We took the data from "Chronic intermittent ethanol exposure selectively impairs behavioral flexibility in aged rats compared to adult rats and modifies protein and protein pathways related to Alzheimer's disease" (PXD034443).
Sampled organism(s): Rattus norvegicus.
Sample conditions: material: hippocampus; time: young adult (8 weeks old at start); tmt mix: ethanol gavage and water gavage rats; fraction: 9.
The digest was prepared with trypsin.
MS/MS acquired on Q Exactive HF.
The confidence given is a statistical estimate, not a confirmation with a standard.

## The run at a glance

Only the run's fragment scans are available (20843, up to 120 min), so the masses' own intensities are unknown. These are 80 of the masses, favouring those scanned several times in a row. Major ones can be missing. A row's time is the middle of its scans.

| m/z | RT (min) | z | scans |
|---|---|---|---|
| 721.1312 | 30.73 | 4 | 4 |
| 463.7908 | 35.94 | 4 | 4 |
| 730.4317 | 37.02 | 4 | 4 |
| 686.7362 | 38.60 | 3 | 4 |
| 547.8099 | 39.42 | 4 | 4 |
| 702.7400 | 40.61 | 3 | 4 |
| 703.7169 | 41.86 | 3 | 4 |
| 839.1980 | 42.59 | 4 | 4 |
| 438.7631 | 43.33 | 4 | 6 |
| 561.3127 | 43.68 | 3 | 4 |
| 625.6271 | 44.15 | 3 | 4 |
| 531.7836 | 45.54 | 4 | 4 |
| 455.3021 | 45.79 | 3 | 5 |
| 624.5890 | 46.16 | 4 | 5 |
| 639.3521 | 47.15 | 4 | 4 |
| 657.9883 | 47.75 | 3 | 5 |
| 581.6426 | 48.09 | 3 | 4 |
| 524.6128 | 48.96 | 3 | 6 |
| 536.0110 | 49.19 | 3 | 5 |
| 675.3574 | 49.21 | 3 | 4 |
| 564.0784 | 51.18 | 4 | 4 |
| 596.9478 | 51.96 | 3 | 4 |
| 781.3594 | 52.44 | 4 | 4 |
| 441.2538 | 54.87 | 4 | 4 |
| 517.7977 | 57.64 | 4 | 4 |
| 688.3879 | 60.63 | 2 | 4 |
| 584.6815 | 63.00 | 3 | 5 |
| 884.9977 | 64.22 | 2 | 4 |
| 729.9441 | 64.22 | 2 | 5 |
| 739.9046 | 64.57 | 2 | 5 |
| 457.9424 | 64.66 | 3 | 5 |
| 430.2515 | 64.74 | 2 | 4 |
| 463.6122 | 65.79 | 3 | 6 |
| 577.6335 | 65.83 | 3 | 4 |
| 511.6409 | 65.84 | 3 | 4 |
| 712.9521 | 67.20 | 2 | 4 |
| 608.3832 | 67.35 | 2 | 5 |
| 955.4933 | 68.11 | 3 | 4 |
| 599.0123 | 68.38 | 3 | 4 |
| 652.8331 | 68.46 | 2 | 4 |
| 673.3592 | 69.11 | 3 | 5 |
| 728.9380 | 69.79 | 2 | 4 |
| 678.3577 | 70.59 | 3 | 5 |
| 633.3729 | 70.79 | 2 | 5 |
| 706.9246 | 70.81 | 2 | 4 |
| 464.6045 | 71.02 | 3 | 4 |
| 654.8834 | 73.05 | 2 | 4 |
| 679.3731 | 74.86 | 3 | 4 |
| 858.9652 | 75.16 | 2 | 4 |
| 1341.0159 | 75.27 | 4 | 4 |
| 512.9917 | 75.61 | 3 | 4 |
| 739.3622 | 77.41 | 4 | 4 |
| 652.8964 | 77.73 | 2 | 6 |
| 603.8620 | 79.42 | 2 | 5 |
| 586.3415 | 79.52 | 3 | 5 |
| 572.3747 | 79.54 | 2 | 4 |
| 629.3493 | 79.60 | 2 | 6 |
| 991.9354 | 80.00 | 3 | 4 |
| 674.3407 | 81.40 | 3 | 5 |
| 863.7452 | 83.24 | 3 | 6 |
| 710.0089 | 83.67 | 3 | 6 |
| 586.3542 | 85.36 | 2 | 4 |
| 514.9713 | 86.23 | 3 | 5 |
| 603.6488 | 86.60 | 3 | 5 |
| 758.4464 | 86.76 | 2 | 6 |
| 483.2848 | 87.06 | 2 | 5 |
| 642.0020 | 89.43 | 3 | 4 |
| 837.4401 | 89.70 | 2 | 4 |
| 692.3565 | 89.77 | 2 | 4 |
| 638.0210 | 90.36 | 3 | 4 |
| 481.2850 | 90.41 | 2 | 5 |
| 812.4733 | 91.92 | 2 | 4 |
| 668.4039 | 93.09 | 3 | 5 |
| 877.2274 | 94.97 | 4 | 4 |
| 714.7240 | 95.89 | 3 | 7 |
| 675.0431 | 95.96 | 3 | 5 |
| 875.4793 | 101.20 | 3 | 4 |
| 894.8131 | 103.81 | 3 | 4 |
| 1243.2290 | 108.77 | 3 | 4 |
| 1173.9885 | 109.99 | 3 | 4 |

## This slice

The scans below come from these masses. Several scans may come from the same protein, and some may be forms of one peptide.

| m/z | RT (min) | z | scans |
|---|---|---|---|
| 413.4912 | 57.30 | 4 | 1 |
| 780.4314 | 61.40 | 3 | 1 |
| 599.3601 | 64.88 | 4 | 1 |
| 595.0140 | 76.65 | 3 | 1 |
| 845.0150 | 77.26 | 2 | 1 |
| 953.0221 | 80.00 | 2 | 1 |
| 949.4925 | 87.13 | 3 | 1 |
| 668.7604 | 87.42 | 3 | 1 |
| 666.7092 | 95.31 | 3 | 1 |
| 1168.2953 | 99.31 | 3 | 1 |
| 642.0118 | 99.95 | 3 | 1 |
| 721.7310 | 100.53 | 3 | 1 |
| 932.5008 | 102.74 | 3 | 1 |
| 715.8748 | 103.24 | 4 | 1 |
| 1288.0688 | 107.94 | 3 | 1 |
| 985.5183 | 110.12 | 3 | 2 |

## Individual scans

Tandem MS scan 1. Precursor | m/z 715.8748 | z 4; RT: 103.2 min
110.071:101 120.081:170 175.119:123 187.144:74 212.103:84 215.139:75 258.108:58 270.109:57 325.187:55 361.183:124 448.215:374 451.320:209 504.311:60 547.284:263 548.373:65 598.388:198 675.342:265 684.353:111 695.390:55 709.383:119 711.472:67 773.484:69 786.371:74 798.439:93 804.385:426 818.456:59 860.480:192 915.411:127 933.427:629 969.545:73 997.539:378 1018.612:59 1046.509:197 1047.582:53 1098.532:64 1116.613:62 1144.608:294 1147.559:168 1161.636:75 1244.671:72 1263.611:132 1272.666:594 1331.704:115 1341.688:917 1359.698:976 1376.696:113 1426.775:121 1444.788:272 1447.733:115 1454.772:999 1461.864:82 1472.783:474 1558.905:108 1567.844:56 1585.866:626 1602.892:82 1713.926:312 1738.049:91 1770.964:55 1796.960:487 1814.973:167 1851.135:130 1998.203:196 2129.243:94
Peptide: [+304.2071]-QALNEHFQSILQTLEEQVSGER
Estimated probability: 0.99
Competing matches: n/a
Ion assignments: immonium H (110.07) | immonium F (120.08) | y1 (175.12) | internal TL-CO (187.14) | internal TL (215.14) | internal EQ (258.11) | y3 (361.18) | y4 (448.22) | b2 (504.31) | y5 (547.28) | y6 (675.34) | y7-H2O (786.37) | y7 (804.39) | b5 (860.48) | y8-H2O (915.41) | y8 (933.43) | a6 (969.55) | b6 (997.54) | y9 (1046.51) | a7 (1116.61) | b7 (1144.61) | y10 (1147.56) | a8 (1244.67) | b8 (1272.67) | a9 (1331.70) | b9-H2O (1341.69) | b9 (1359.70) | a10 (1444.79) | b10-H2O (1454.77) | b10 (1472.78) | b11-H2O (1567.84) | b11 (1585.87) | b12 (1713.93) | b13-H2O (1796.96) | b13 (1814.97)

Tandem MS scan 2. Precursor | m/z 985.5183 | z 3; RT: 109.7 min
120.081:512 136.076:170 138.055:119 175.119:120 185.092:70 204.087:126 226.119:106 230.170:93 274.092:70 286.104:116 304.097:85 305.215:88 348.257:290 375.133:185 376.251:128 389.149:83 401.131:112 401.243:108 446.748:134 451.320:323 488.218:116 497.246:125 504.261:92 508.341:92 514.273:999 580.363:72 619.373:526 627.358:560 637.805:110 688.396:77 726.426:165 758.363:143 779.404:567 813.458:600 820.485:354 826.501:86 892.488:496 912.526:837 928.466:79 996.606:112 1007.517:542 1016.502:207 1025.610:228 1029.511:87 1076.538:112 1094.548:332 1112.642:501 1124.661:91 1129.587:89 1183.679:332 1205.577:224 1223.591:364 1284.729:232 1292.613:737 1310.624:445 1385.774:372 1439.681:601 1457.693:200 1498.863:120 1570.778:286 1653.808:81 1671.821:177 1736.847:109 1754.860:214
Peptide: unassigned

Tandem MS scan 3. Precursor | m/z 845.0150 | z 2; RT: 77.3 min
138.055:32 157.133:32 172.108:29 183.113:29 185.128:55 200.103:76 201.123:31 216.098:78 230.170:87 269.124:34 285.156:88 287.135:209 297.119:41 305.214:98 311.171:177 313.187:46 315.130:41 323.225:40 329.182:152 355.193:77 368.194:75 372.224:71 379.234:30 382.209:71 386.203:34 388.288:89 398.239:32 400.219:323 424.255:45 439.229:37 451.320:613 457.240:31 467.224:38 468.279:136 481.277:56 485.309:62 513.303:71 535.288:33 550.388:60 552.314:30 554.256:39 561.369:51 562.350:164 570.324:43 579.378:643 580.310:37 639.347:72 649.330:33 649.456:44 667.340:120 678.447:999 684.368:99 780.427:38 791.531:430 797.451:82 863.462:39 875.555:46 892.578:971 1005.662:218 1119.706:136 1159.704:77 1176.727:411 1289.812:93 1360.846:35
Peptide: LSQALGNITIVQK[+304.2071]
Estimated probability: 0.99
Competing matches: n/a
Ion assignments: internal AL-CO (157.13) | internal QA-CO (172.11) | b2-H2O (183.11) | internal AL (185.13) | internal QA (200.10) | b2 (201.12) | internal SQ (216.10) | internal SQA-H2O (269.12) | internal LGN (285.16) | internal SQA (287.14) | cleaved tag (305.21) | b3-H2O (311.17) | internal QAL (313.19) | b3 (329.18) | a4 (372.22) | b4-H2O (382.21) | internal GNIT (386.20) | internal LGNI (398.24) | b4 (400.22) | y1 (451.32) | a5 (485.31) | b5 (513.30) | b6-H2O (552.31) | y2-H2O (561.37) | y2-NH3 (562.35) | b6 (570.32) | y2 (579.38) | b7-NH3 (667.34) | y3 (678.45) | b7 (684.37) | b8-NH3 (780.43) | y4 (791.53) | b8 (797.45) | y5-NH3 (875.56) | y5 (892.58) | y6 (1005.66) | y7 (1119.71) | y8-NH3 (1159.70) | y8 (1176.73) | y9 (1289.81) | y10 (1360.85)

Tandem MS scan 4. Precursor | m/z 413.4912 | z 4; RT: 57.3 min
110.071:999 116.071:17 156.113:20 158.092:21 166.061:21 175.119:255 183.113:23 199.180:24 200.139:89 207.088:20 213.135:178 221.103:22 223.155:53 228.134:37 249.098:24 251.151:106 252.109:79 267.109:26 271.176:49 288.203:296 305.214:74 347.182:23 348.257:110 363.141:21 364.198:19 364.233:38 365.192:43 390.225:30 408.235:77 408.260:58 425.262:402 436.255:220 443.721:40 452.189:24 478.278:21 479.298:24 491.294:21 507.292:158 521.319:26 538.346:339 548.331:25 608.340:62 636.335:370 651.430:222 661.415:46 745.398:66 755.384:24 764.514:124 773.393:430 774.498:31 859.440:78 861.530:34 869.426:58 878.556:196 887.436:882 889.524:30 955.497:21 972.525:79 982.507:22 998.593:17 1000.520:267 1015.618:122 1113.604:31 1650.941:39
Peptide: [+304.2071]-MAEHNLLLHLR
Estimated probability: 0.99
Competing matches: n/a
Ion assignments: immonium H (110.07) | y1-NH3 (158.09) | y1 (175.12) | internal NL-CO (200.14) | y3²⁺ (213.14) | internal LH-CO (223.16) | internal NL (228.13) | internal EH-H2O (249.10) | internal LH (251.15) | internal HN (252.11) | internal EH (267.11) | y2-NH3 (271.18) | y2 (288.20) | cleaved tag (305.21) | internal LLH (364.23) | internal HNL (365.19) | y3-NH3 (408.24) | a1 (408.26) | y3 (425.26) | b1 (436.26) | internal AEHN (452.19) | internal HNLL (478.28) | a2 (479.30) | b2 (507.29) | y4-NH3 (521.32) | y4 (538.35) | b3 (636.34) | y5 (651.43) | a4 (745.40) | b4-H2O (755.38) | y6 (764.51) | b4 (773.39) | a5 (859.44) | y7-NH3 (861.53) | b5-H2O (869.43) | y7 (878.56) | b5 (887.44) | a6 (972.53) | b6-H2O (982.51) | y8-NH3 (998.59) | b6 (1000.52) | y8 (1015.62) | b7 (1113.60) | precursor (1650.94)

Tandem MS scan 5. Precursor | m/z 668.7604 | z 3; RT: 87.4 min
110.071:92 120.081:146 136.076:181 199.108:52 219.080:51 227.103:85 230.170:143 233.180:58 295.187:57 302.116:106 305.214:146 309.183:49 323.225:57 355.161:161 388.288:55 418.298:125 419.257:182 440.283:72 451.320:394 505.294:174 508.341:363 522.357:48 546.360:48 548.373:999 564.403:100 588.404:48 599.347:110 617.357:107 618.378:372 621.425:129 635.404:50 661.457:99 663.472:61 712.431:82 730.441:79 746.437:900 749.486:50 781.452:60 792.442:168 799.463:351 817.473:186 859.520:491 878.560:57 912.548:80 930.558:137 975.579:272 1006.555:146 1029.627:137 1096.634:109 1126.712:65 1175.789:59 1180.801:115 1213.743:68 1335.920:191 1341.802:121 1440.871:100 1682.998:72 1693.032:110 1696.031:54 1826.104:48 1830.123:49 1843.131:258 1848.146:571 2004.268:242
Peptide: [+304.2071]-FEK[+304.2071]ISNIIK[+304.2071]
Estimated probability: 0.55
Competing matches: n/a
Ion assignments: immonium F (120.08) | cleaved tag (305.21) | y1 (451.32) | y2 (564.40) | b7-NH3²⁺ (712.43) | y5 (878.56) | b4 (1126.71) | b5 (1213.74) | b7 (1440.87) | precursor (2004.27)

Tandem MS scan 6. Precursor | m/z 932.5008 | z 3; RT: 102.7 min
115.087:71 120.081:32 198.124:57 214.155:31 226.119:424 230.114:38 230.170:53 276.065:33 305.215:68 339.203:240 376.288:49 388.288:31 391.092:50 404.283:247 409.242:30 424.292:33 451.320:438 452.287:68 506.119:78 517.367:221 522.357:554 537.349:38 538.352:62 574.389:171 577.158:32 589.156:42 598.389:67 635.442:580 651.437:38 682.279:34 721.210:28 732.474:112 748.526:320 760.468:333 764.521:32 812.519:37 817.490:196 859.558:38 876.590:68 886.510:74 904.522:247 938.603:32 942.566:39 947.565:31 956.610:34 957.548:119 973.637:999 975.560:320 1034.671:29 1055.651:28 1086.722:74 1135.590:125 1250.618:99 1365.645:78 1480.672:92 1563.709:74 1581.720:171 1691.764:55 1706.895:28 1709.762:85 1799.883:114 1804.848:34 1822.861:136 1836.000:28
Peptide: [+304.2071]-VLGWGSAC[+57.0215]DDDTQLPQILAK[+304.2071]
Estimated probability: 0.99
Competing matches: n/a
Ion assignments: internal PQ-CO (198.12) | internal PQ (226.12) | internal TQ (230.11) | internal C[+57.0215]D (276.07) | cleaved tag (305.22) | internal QLP (339.20) | a1 (376.29) | internal C[+57.0215]DD (391.09) | b1 (404.28) | y1 (451.32) | internal LPQI (452.29) | internal C[+57.0215]DDD (506.12) | b2 (517.37) | y2 (522.36) | b3 (574.39) | y3 (635.44) | a4 (732.47) | y4 (748.53) | b4 (760.47) | b5 (817.49) | y5-NH3 (859.56) | y5 (876.59) | b6-H2O (886.51) | b6 (904.52) | a7 (947.57) | y6-NH3 (956.61) | b7-H2O (957.55) | y6 (973.64) | b7 (975.56) | y7 (1086.72) | b8 (1135.59) | b9 (1250.62) | b10 (1365.65) | b11 (1480.67) | b12-H2O (1563.71) | b12 (1581.72) | b13-H2O (1691.76) | b13 (1709.76) | b14-H2O (1804.85) | b14 (1822.86)

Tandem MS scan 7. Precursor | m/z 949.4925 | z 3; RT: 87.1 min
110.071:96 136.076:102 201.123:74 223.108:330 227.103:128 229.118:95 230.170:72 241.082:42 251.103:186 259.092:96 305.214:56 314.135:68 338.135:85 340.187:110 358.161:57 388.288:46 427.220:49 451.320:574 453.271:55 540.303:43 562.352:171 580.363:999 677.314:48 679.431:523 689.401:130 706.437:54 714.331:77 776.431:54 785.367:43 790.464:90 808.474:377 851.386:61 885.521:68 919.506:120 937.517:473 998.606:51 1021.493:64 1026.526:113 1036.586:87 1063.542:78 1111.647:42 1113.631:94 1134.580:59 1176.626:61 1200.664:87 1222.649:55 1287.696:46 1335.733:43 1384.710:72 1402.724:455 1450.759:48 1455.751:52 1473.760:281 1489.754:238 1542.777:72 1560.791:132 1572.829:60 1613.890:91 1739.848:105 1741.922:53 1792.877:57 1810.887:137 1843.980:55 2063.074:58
Peptide: SYSPELIVHPVLDSSDAVEEVEK[+304.2071]
Estimated probability: 0.99
Competing matches: n/a
Ion assignments: immonium H (110.07) | immonium Y (136.08) | internal LD-CO (201.12) | a2 (223.11) | internal PE (227.10) | internal LD (229.12) | internal EE-H2O (241.08) | b2 (251.10) | internal EE (259.09) | cleaved tag (305.21) | internal SPE (314.14) | b3 (338.14) | internal PEL (340.19) | internal VEE (358.16) | internal SPEL (427.22) | y1 (451.32) | internal PELI (453.27) | y2-H2O (562.35) | y2 (580.36) | b6 (677.31) | y3 (679.43) | internal PELIVH (689.40) | y4-H2O (790.46) | y4 (808.47) | y5-H2O (919.51) | y5 (937.52) | b9 (1026.53) | y6 (1036.59) | b11 (1222.65) | b12 (1335.73) | b13 (1450.76) | b16 (1739.85) | b17-H2O (1792.88) | b17 (1810.89)

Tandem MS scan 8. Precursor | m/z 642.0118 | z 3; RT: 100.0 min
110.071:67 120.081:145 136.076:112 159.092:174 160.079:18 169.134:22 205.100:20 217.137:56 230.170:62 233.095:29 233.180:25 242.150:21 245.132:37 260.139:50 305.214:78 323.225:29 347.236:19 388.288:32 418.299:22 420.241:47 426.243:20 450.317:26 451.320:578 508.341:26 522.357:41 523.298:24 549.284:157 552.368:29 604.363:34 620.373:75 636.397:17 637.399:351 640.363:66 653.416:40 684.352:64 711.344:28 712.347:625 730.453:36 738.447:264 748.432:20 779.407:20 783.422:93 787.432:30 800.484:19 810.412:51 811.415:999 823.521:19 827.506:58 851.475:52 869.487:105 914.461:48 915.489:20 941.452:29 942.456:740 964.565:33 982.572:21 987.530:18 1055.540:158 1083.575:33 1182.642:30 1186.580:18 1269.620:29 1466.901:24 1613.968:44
Peptide: [+304.2071]-DEYVMLMTWK[+304.2071]
Estimated probability: 0.99
Competing matches: n/a
Ion assignments: immonium Y (136.08) | immonium W (159.09) | internal MT-CO (205.10) | internal ML-CO (217.14) | internal MT (233.10) | internal ML (245.13) | cleaved tag (305.21) | b1 (420.24) | y4-H2O²⁺ (426.24) | y1 (451.32) | b2 (549.28) | y2-NH3 (620.37) | y2 (637.40) | a3 (684.35) | b3 (712.35) | y3 (738.45) | a4 (783.42) | b4 (811.42) | y4-H2O (851.48) | y4 (869.49) | a5 (914.46) | b5 (942.46) | y5-H2O (964.57) | y5 (982.57) | b6 (1055.54) | b7 (1186.58) | b8-H2O (1269.62)

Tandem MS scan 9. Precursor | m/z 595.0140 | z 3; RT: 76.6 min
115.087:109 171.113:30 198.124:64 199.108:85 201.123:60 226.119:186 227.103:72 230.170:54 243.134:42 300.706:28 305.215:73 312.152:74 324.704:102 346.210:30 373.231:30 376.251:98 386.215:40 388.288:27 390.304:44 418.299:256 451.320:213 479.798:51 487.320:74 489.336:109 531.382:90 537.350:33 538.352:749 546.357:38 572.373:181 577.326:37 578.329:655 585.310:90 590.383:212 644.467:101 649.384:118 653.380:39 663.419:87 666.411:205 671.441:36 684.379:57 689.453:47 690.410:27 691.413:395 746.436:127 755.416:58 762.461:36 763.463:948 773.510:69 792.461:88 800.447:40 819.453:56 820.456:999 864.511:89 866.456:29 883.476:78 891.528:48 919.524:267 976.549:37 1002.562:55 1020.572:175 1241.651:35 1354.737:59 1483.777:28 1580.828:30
Peptide: [+304.2071]-LC[+57.0215]IEVTPQSK[+304.2071]
Estimated probability: 0.99
Competing matches: n/a
Ion assignments: internal TP-CO (171.11) | internal PQ-CO (198.12) | internal TP (199.11) | internal VT (201.12) | internal PQ (226.12) | internal IE (243.13) | cleaved tag (305.22) | y3-H2O²⁺ (324.70) | y4-H2O²⁺ (373.23) | a1 (390.30) | b1 (418.30) | y1 (451.32) | y2 (538.35) | b2 (578.33) | y3-NH3 (649.38) | a3 (663.42) | y3 (666.41) | b3 (691.41) | y4-NH3 (746.44) | y4 (763.46) | a4 (792.46) | b4 (820.46) | y5 (864.51) | a5 (891.53) | b5 (919.52) | b6-H2O (1002.56) | b6 (1020.57)

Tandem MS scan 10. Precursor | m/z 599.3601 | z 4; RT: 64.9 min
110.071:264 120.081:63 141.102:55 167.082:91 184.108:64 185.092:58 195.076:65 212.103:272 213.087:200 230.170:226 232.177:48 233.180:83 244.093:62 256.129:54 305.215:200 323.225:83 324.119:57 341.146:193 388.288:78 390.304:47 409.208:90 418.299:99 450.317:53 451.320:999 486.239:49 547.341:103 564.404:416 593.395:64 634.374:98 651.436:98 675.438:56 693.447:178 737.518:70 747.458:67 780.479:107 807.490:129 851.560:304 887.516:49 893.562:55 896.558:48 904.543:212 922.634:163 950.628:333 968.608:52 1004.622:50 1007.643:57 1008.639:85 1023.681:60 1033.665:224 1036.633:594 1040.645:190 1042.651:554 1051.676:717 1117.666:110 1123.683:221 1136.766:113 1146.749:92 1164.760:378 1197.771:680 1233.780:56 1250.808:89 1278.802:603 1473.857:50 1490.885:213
Peptide: [+304.2071]-K[+304.2071]NVTLNPDPNEIK[+304.2071]
Estimated probability: 0.99
Competing matches: n/a
Ion assignments: internal NP-CO (184.11) | internal PD-CO (185.09) | internal NP (212.10) | internal PD (213.09) | internal NE (244.09) | cleaved tag (305.22) | internal PNE (341.15) | y1 (451.32) | y2 (564.40) | y3-H2O (675.44) | y3 (693.45) | b1 (737.52) | y4 (807.49) | b2 (851.56) | y5-NH3 (887.52) | y5 (904.54) | a3 (922.63) | b3 (950.63) | a4 (1023.68) | b4-H2O (1033.67) | b4 (1051.68) | a5 (1136.77) | b5-H2O (1146.75) | b5 (1164.76) | a6 (1250.81) | b6 (1278.80) | b8-NH3 (1473.86) | b8 (1490.89)

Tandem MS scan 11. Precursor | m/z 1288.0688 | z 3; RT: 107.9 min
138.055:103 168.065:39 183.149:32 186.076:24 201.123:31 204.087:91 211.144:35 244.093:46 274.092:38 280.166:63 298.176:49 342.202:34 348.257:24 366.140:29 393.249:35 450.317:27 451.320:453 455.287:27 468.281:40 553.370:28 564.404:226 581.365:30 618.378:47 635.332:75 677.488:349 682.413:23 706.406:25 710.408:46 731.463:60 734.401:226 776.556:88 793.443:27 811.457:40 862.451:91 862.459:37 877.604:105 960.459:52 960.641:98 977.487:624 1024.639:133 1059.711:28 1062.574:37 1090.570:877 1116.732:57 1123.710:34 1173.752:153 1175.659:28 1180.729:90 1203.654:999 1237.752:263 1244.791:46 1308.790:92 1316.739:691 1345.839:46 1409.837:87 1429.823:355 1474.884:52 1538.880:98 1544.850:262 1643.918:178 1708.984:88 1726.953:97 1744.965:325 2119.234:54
Peptide: [+304.2071]-SENVQDLLLLDVTPLSLGIETAGGVM[+15.9949]TPLIK[+304.2071] isolated at M+1
Estimated probability: 0.95
Competing matches: n/a
Ion assignments: internal PL-CO (183.15) | internal VT (201.12) | internal PL (211.14) | internal EN (244.09) | internal VTP-H2O (280.17) | internal VTP (298.18) | internal DLL (342.20) | y1 (451.32) | internal DLLL (455.29) | internal PLSLG (468.28) | y2 (564.40) | internal PLSLGI (581.37) | b3 (635.33) | y3 (677.49) | a4 (706.41) | b4 (734.40) | b5 (862.46) | b6-NH3 (960.46) | b6 (977.49) | a7 (1062.57) | b7 (1090.57) | a8 (1175.66) | b8 (1203.65) | b9 (1316.74) | b10 (1429.82) | b11 (1544.85) | b12 (1643.92) | b13-H2O (1726.95) | b13 (1744.97)

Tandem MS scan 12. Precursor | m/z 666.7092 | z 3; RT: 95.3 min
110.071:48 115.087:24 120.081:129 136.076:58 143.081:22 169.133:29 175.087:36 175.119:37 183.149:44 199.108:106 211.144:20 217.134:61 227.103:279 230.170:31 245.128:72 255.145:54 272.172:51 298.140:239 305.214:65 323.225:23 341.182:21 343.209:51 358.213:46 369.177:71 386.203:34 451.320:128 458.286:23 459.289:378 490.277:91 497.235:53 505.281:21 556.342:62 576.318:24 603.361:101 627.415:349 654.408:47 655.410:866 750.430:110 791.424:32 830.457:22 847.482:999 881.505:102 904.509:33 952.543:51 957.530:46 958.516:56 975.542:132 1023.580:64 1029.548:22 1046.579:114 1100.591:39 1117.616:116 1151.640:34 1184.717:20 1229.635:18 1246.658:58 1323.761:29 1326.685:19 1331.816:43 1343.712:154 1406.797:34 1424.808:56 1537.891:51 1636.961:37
Peptide: [+304.2071]-PGPVPEAAQPFLFAPR
Estimated probability: 0.99
Competing matches: n/a
Ion assignments: internal AA-CO (115.09) | immonium F (120.08) | internal AA (143.08) | y1 (175.12) | internal PE-CO (199.11) | internal PF-CO (217.13) | internal PE (227.10) | internal PF (245.13) | y2-NH3 (255.15) | y2 (272.17) | internal PEA (298.14) | cleaved tag (305.21) | y3 (343.21) | internal PFL (358.21) | internal PEAA (369.18) | b2 (459.29) | y4 (490.28) | internal PEAAQ (497.24) | internal PFLF (505.28) | b3 (556.34) | internal PFLFA (576.32) | y5 (603.36) | a4 (627.42) | b4 (655.41) | y6 (750.43) | y7-NH3 (830.46) | y7 (847.48) | b6 (881.51) | b7 (952.54) | y8-NH3 (958.52) | y8 (975.54) | b8 (1023.58) | y9-NH3 (1029.55) | y9 (1046.58) | y10-NH3 (1100.59) | y10 (1117.62) | b9 (1151.64) | y11-NH3 (1229.64) | y11 (1246.66) | y12-NH3 (1326.69) | y12 (1343.71)

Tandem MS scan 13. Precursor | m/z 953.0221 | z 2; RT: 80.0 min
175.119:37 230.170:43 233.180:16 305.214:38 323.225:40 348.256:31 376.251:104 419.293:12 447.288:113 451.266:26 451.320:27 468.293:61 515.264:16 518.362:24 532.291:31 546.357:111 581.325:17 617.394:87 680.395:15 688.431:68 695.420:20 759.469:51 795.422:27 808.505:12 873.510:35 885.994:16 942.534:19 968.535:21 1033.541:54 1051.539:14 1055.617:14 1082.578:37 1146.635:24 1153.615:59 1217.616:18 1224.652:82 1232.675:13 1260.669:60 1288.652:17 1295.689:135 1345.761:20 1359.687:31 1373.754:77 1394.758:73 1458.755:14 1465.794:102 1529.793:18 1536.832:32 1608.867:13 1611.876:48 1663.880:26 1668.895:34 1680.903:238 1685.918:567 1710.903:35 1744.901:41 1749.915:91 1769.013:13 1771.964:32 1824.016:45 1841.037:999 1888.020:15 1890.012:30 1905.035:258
Peptide: [+304.2071]-AAVAAANC[+57.0215]INIPLM[+15.9949]R
Estimated probability: 0.95
Competing matches: n/a
Ion assignments: y1 (175.12) | cleaved tag (305.21) | a1 (348.26) | b1 (376.25) | a2 (419.29) | b2 (447.29) | y4-CH4SO (468.29) | y4-NH3 (515.26) | a3 (518.36) | y4 (532.29) | b3 (546.36) | b4 (617.39) | b5 (688.43) | y6-CH4SO (695.42) | b6 (759.47) | y7-CH4SO (808.51) | b7 (873.51) | y8-CH4SO (968.54) | b8 (1033.54) | y9-CH4SO (1082.58) | b9 (1146.64) | y10-CH4SO (1153.62) | y10 (1217.62) | y11-CH4SO (1224.65) | a10 (1232.68) | b10 (1260.67) | y11 (1288.65) | y12-CH4SO (1295.69) | a11 (1345.76) | y12 (1359.69) | b11 (1373.75) | y13-CH4SO (1394.76) | y13 (1458.76) | y14-CH4SO (1465.79) | y14 (1529.79) | precursor (1905.04)

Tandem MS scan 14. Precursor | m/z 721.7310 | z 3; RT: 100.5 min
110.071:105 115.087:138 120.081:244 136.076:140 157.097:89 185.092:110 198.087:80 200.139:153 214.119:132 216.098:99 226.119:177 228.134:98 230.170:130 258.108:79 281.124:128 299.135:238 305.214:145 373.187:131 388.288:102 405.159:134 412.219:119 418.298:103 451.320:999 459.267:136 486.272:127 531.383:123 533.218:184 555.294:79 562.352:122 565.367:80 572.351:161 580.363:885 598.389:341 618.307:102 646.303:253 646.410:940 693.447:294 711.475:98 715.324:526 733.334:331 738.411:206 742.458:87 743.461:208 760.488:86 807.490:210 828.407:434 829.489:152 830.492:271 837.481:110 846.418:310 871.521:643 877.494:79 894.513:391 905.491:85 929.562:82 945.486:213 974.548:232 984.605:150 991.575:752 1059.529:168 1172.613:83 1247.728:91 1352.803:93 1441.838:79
Peptide: C[+57.0215]PFGALSIVNLPSNLEK[+304.2071]
Estimated probability: 0.98
Competing matches: n/a
Ion assignments: immonium F (120.08) | internal PS-CO (157.10) | internal PS (185.09) | internal NL-CO (200.14) | internal VN (214.12) | internal NL (228.13) | internal PSN-H2O (281.12) | internal PSN (299.14) | cleaved tag (305.21) | internal PFGA (373.19) | b3 (405.16) | internal NLPS (412.22) | y1 (451.32) | internal PFGAL (486.27) | b5 (533.22) | y2-H2O (562.35) | y2 (580.36) | a6 (618.31) | b6 (646.30) | y3 (693.45) | b7-H2O (715.32) | b7 (733.33) | y4 (807.49) | b8-H2O (828.41) | b8 (846.42) | y5-NH3 (877.49) | b9 (945.49) | y6-NH3 (974.55) | y6 (991.58) | b10 (1059.53) | b11 (1172.61)

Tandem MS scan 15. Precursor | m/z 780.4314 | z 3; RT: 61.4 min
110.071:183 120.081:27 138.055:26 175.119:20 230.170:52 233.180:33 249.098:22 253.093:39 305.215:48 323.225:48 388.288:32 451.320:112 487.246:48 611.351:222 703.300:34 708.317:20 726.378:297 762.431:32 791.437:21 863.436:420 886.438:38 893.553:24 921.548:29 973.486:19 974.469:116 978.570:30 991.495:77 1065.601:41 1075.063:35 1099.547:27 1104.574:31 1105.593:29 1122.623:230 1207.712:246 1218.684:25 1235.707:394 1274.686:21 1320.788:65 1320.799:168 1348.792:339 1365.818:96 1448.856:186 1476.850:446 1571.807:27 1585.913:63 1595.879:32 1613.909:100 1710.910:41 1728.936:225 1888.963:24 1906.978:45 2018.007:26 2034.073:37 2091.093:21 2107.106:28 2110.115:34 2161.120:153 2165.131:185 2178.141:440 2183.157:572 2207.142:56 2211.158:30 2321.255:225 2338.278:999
Peptide: [+304.2071]-RAEFLGSGLLQHDC[+57.0215]K[+304.2071]
Estimated probability: 0.99
Competing matches: n/a
Ion assignments: immonium H (110.07) | immonium F (120.08) | internal HD (253.09) | cleaved tag (305.22) | y1 (451.32) | y5-H2O²⁺ (487.25) | y2 (611.35) | y3 (726.38) | b4-NH3 (791.44) | y4 (863.44) | a5 (893.55) | b5 (921.55) | y5-H2O (973.49) | y5-NH3 (974.47) | b6 (978.57) | y5 (991.50) | b7 (1065.60) | y6 (1104.57) | b8-NH3 (1105.59) | b8 (1122.62) | a9 (1207.71) | b9-NH3 (1218.68) | b9 (1235.71) | y8 (1274.69) | a10 (1320.80) | b10 (1348.79) | a11 (1448.86) | b11 (1476.85) | a12 (1585.91) | b12 (1613.91) | b13-H2O (1710.91) | b13 (1728.94) | b14 (1888.96)

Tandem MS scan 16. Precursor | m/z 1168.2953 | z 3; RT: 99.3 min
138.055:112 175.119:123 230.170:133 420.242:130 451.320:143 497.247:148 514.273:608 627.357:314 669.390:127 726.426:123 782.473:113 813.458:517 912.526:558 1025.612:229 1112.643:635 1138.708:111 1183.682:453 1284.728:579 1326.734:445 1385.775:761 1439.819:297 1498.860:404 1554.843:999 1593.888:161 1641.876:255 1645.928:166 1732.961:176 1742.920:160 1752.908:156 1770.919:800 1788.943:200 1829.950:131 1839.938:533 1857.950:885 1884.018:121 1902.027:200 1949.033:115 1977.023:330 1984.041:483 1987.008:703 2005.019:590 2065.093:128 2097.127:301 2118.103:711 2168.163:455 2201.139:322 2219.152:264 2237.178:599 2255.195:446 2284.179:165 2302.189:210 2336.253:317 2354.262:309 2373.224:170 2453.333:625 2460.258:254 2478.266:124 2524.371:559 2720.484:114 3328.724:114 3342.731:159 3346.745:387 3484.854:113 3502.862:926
Peptide: [+304.2071]-DK[+304.2071]ASGVC[+57.0215]IDSESFLTTASIVSVLPQNR
Estimated probability: 0.99
Competing matches: n/a
Ion assignments: y1 (175.12) | b1 (420.24) | y4-NH3 (497.25) | y4 (514.27) | y5 (627.36) | y6 (726.43) | y7 (813.46) | y8 (912.53) | y9 (1025.61) | y10 (1112.64) | y11 (1183.68) | y12 (1284.73) | b7 (1326.73) | y13 (1385.78) | b8 (1439.82) | y14 (1498.86) | b9 (1554.84) | b10 (1641.88) | y15 (1645.93) | y16 (1732.96) | a11 (1742.92) | b11-H2O (1752.91) | b11 (1770.92) | a12 (1829.95) | b12-H2O (1839.94) | b12 (1857.95) | y18 (1949.03) | a13 (1977.02) | b13-H2O (1987.01) | b13 (2005.02) | b14 (2118.10) | b15-H2O (2201.14) | b15 (2219.15) | b16-H2O (2302.19) | b17-H2O (2373.22) | b18-H2O (2460.26) | b18 (2478.27) | precursor (3502.86)

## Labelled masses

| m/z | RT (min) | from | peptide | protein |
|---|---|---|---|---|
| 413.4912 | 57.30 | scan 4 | [+304.2071]-MAEHNLLLHLR | Lactb2 |
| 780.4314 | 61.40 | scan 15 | [+304.2071]-RAEFLGSGLLQHDC[+57.0215]K[+304.2071] | Acsl6 |
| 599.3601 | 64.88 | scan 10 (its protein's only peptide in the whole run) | [+304.2071]-K[+304.2071]NVTLNPDPNEIK[+304.2071] | Idi1 (rests on one peptide) |
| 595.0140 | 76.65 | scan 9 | [+304.2071]-LC[+57.0215]IEVTPQSK[+304.2071] | Abce1 |
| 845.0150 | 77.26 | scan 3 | LSQALGNITIVQK[+304.2071] | Naxd |
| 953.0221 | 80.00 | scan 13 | [+304.2071]-AAVAAANC[+57.0215]INIPLM[+15.9949]R | Sfxn1 (or a close relative) |
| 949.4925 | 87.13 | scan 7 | SYSPELIVHPVLDSSDAVEEVEK[+304.2071] | Naxd |
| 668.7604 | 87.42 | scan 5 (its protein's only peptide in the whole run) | [+304.2071]-FEK[+304.2071]ISNIIK[+304.2071] (uncertain) | Rraga (or a close relative), if the peptide is right (rests on one peptide) |
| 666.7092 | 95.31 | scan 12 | [+304.2071]-PGPVPEAAQPFLFAPR | Myh14 |
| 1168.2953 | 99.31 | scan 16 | [+304.2071]-DK[+304.2071]ASGVC[+57.0215]IDSESFLTTASIVSVLPQNR | Scrn1 |
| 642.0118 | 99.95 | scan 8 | [+304.2071]-DEYVMLMTWK[+304.2071] | Adgrb2 |
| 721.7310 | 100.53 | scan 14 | C[+57.0215]PFGALSIVNLPSNLEK[+304.2071] | Abce1 |
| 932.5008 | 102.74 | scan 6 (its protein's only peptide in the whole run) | [+304.2071]-VLGWGSAC[+57.0215]DDDTQLPQILAK[+304.2071] | Dgkd (rests on one peptide) |
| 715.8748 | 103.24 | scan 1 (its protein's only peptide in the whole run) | [+304.2071]-QALNEHFQSILQTLEEQVSGER | Aplp1 (rests on one peptide) |
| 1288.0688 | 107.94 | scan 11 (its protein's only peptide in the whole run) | [+304.2071]-SENVQDLLLLDVTPLSLGIETAGGVM[+15.9949]TPLIK[+304.2071] isolated at M+1 | Hspa2 (rests on one peptide) |
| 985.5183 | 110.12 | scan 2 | not assigned | - |

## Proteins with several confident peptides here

- Scans 3 and 7: 2 peptides of ATP-dependent (S)-NAD(P)H-hydrate dehydratase (Naxd, D4AAT7). These scans cover residues 114-136 and 230-242 of its 343 residues.
- Scans 9 and 14: 2 peptides of ATP-binding cassette sub-family E member 1 (Abce1, A6IYH8). These scans cover residues 37-46 and 65-81 of its 599 residues.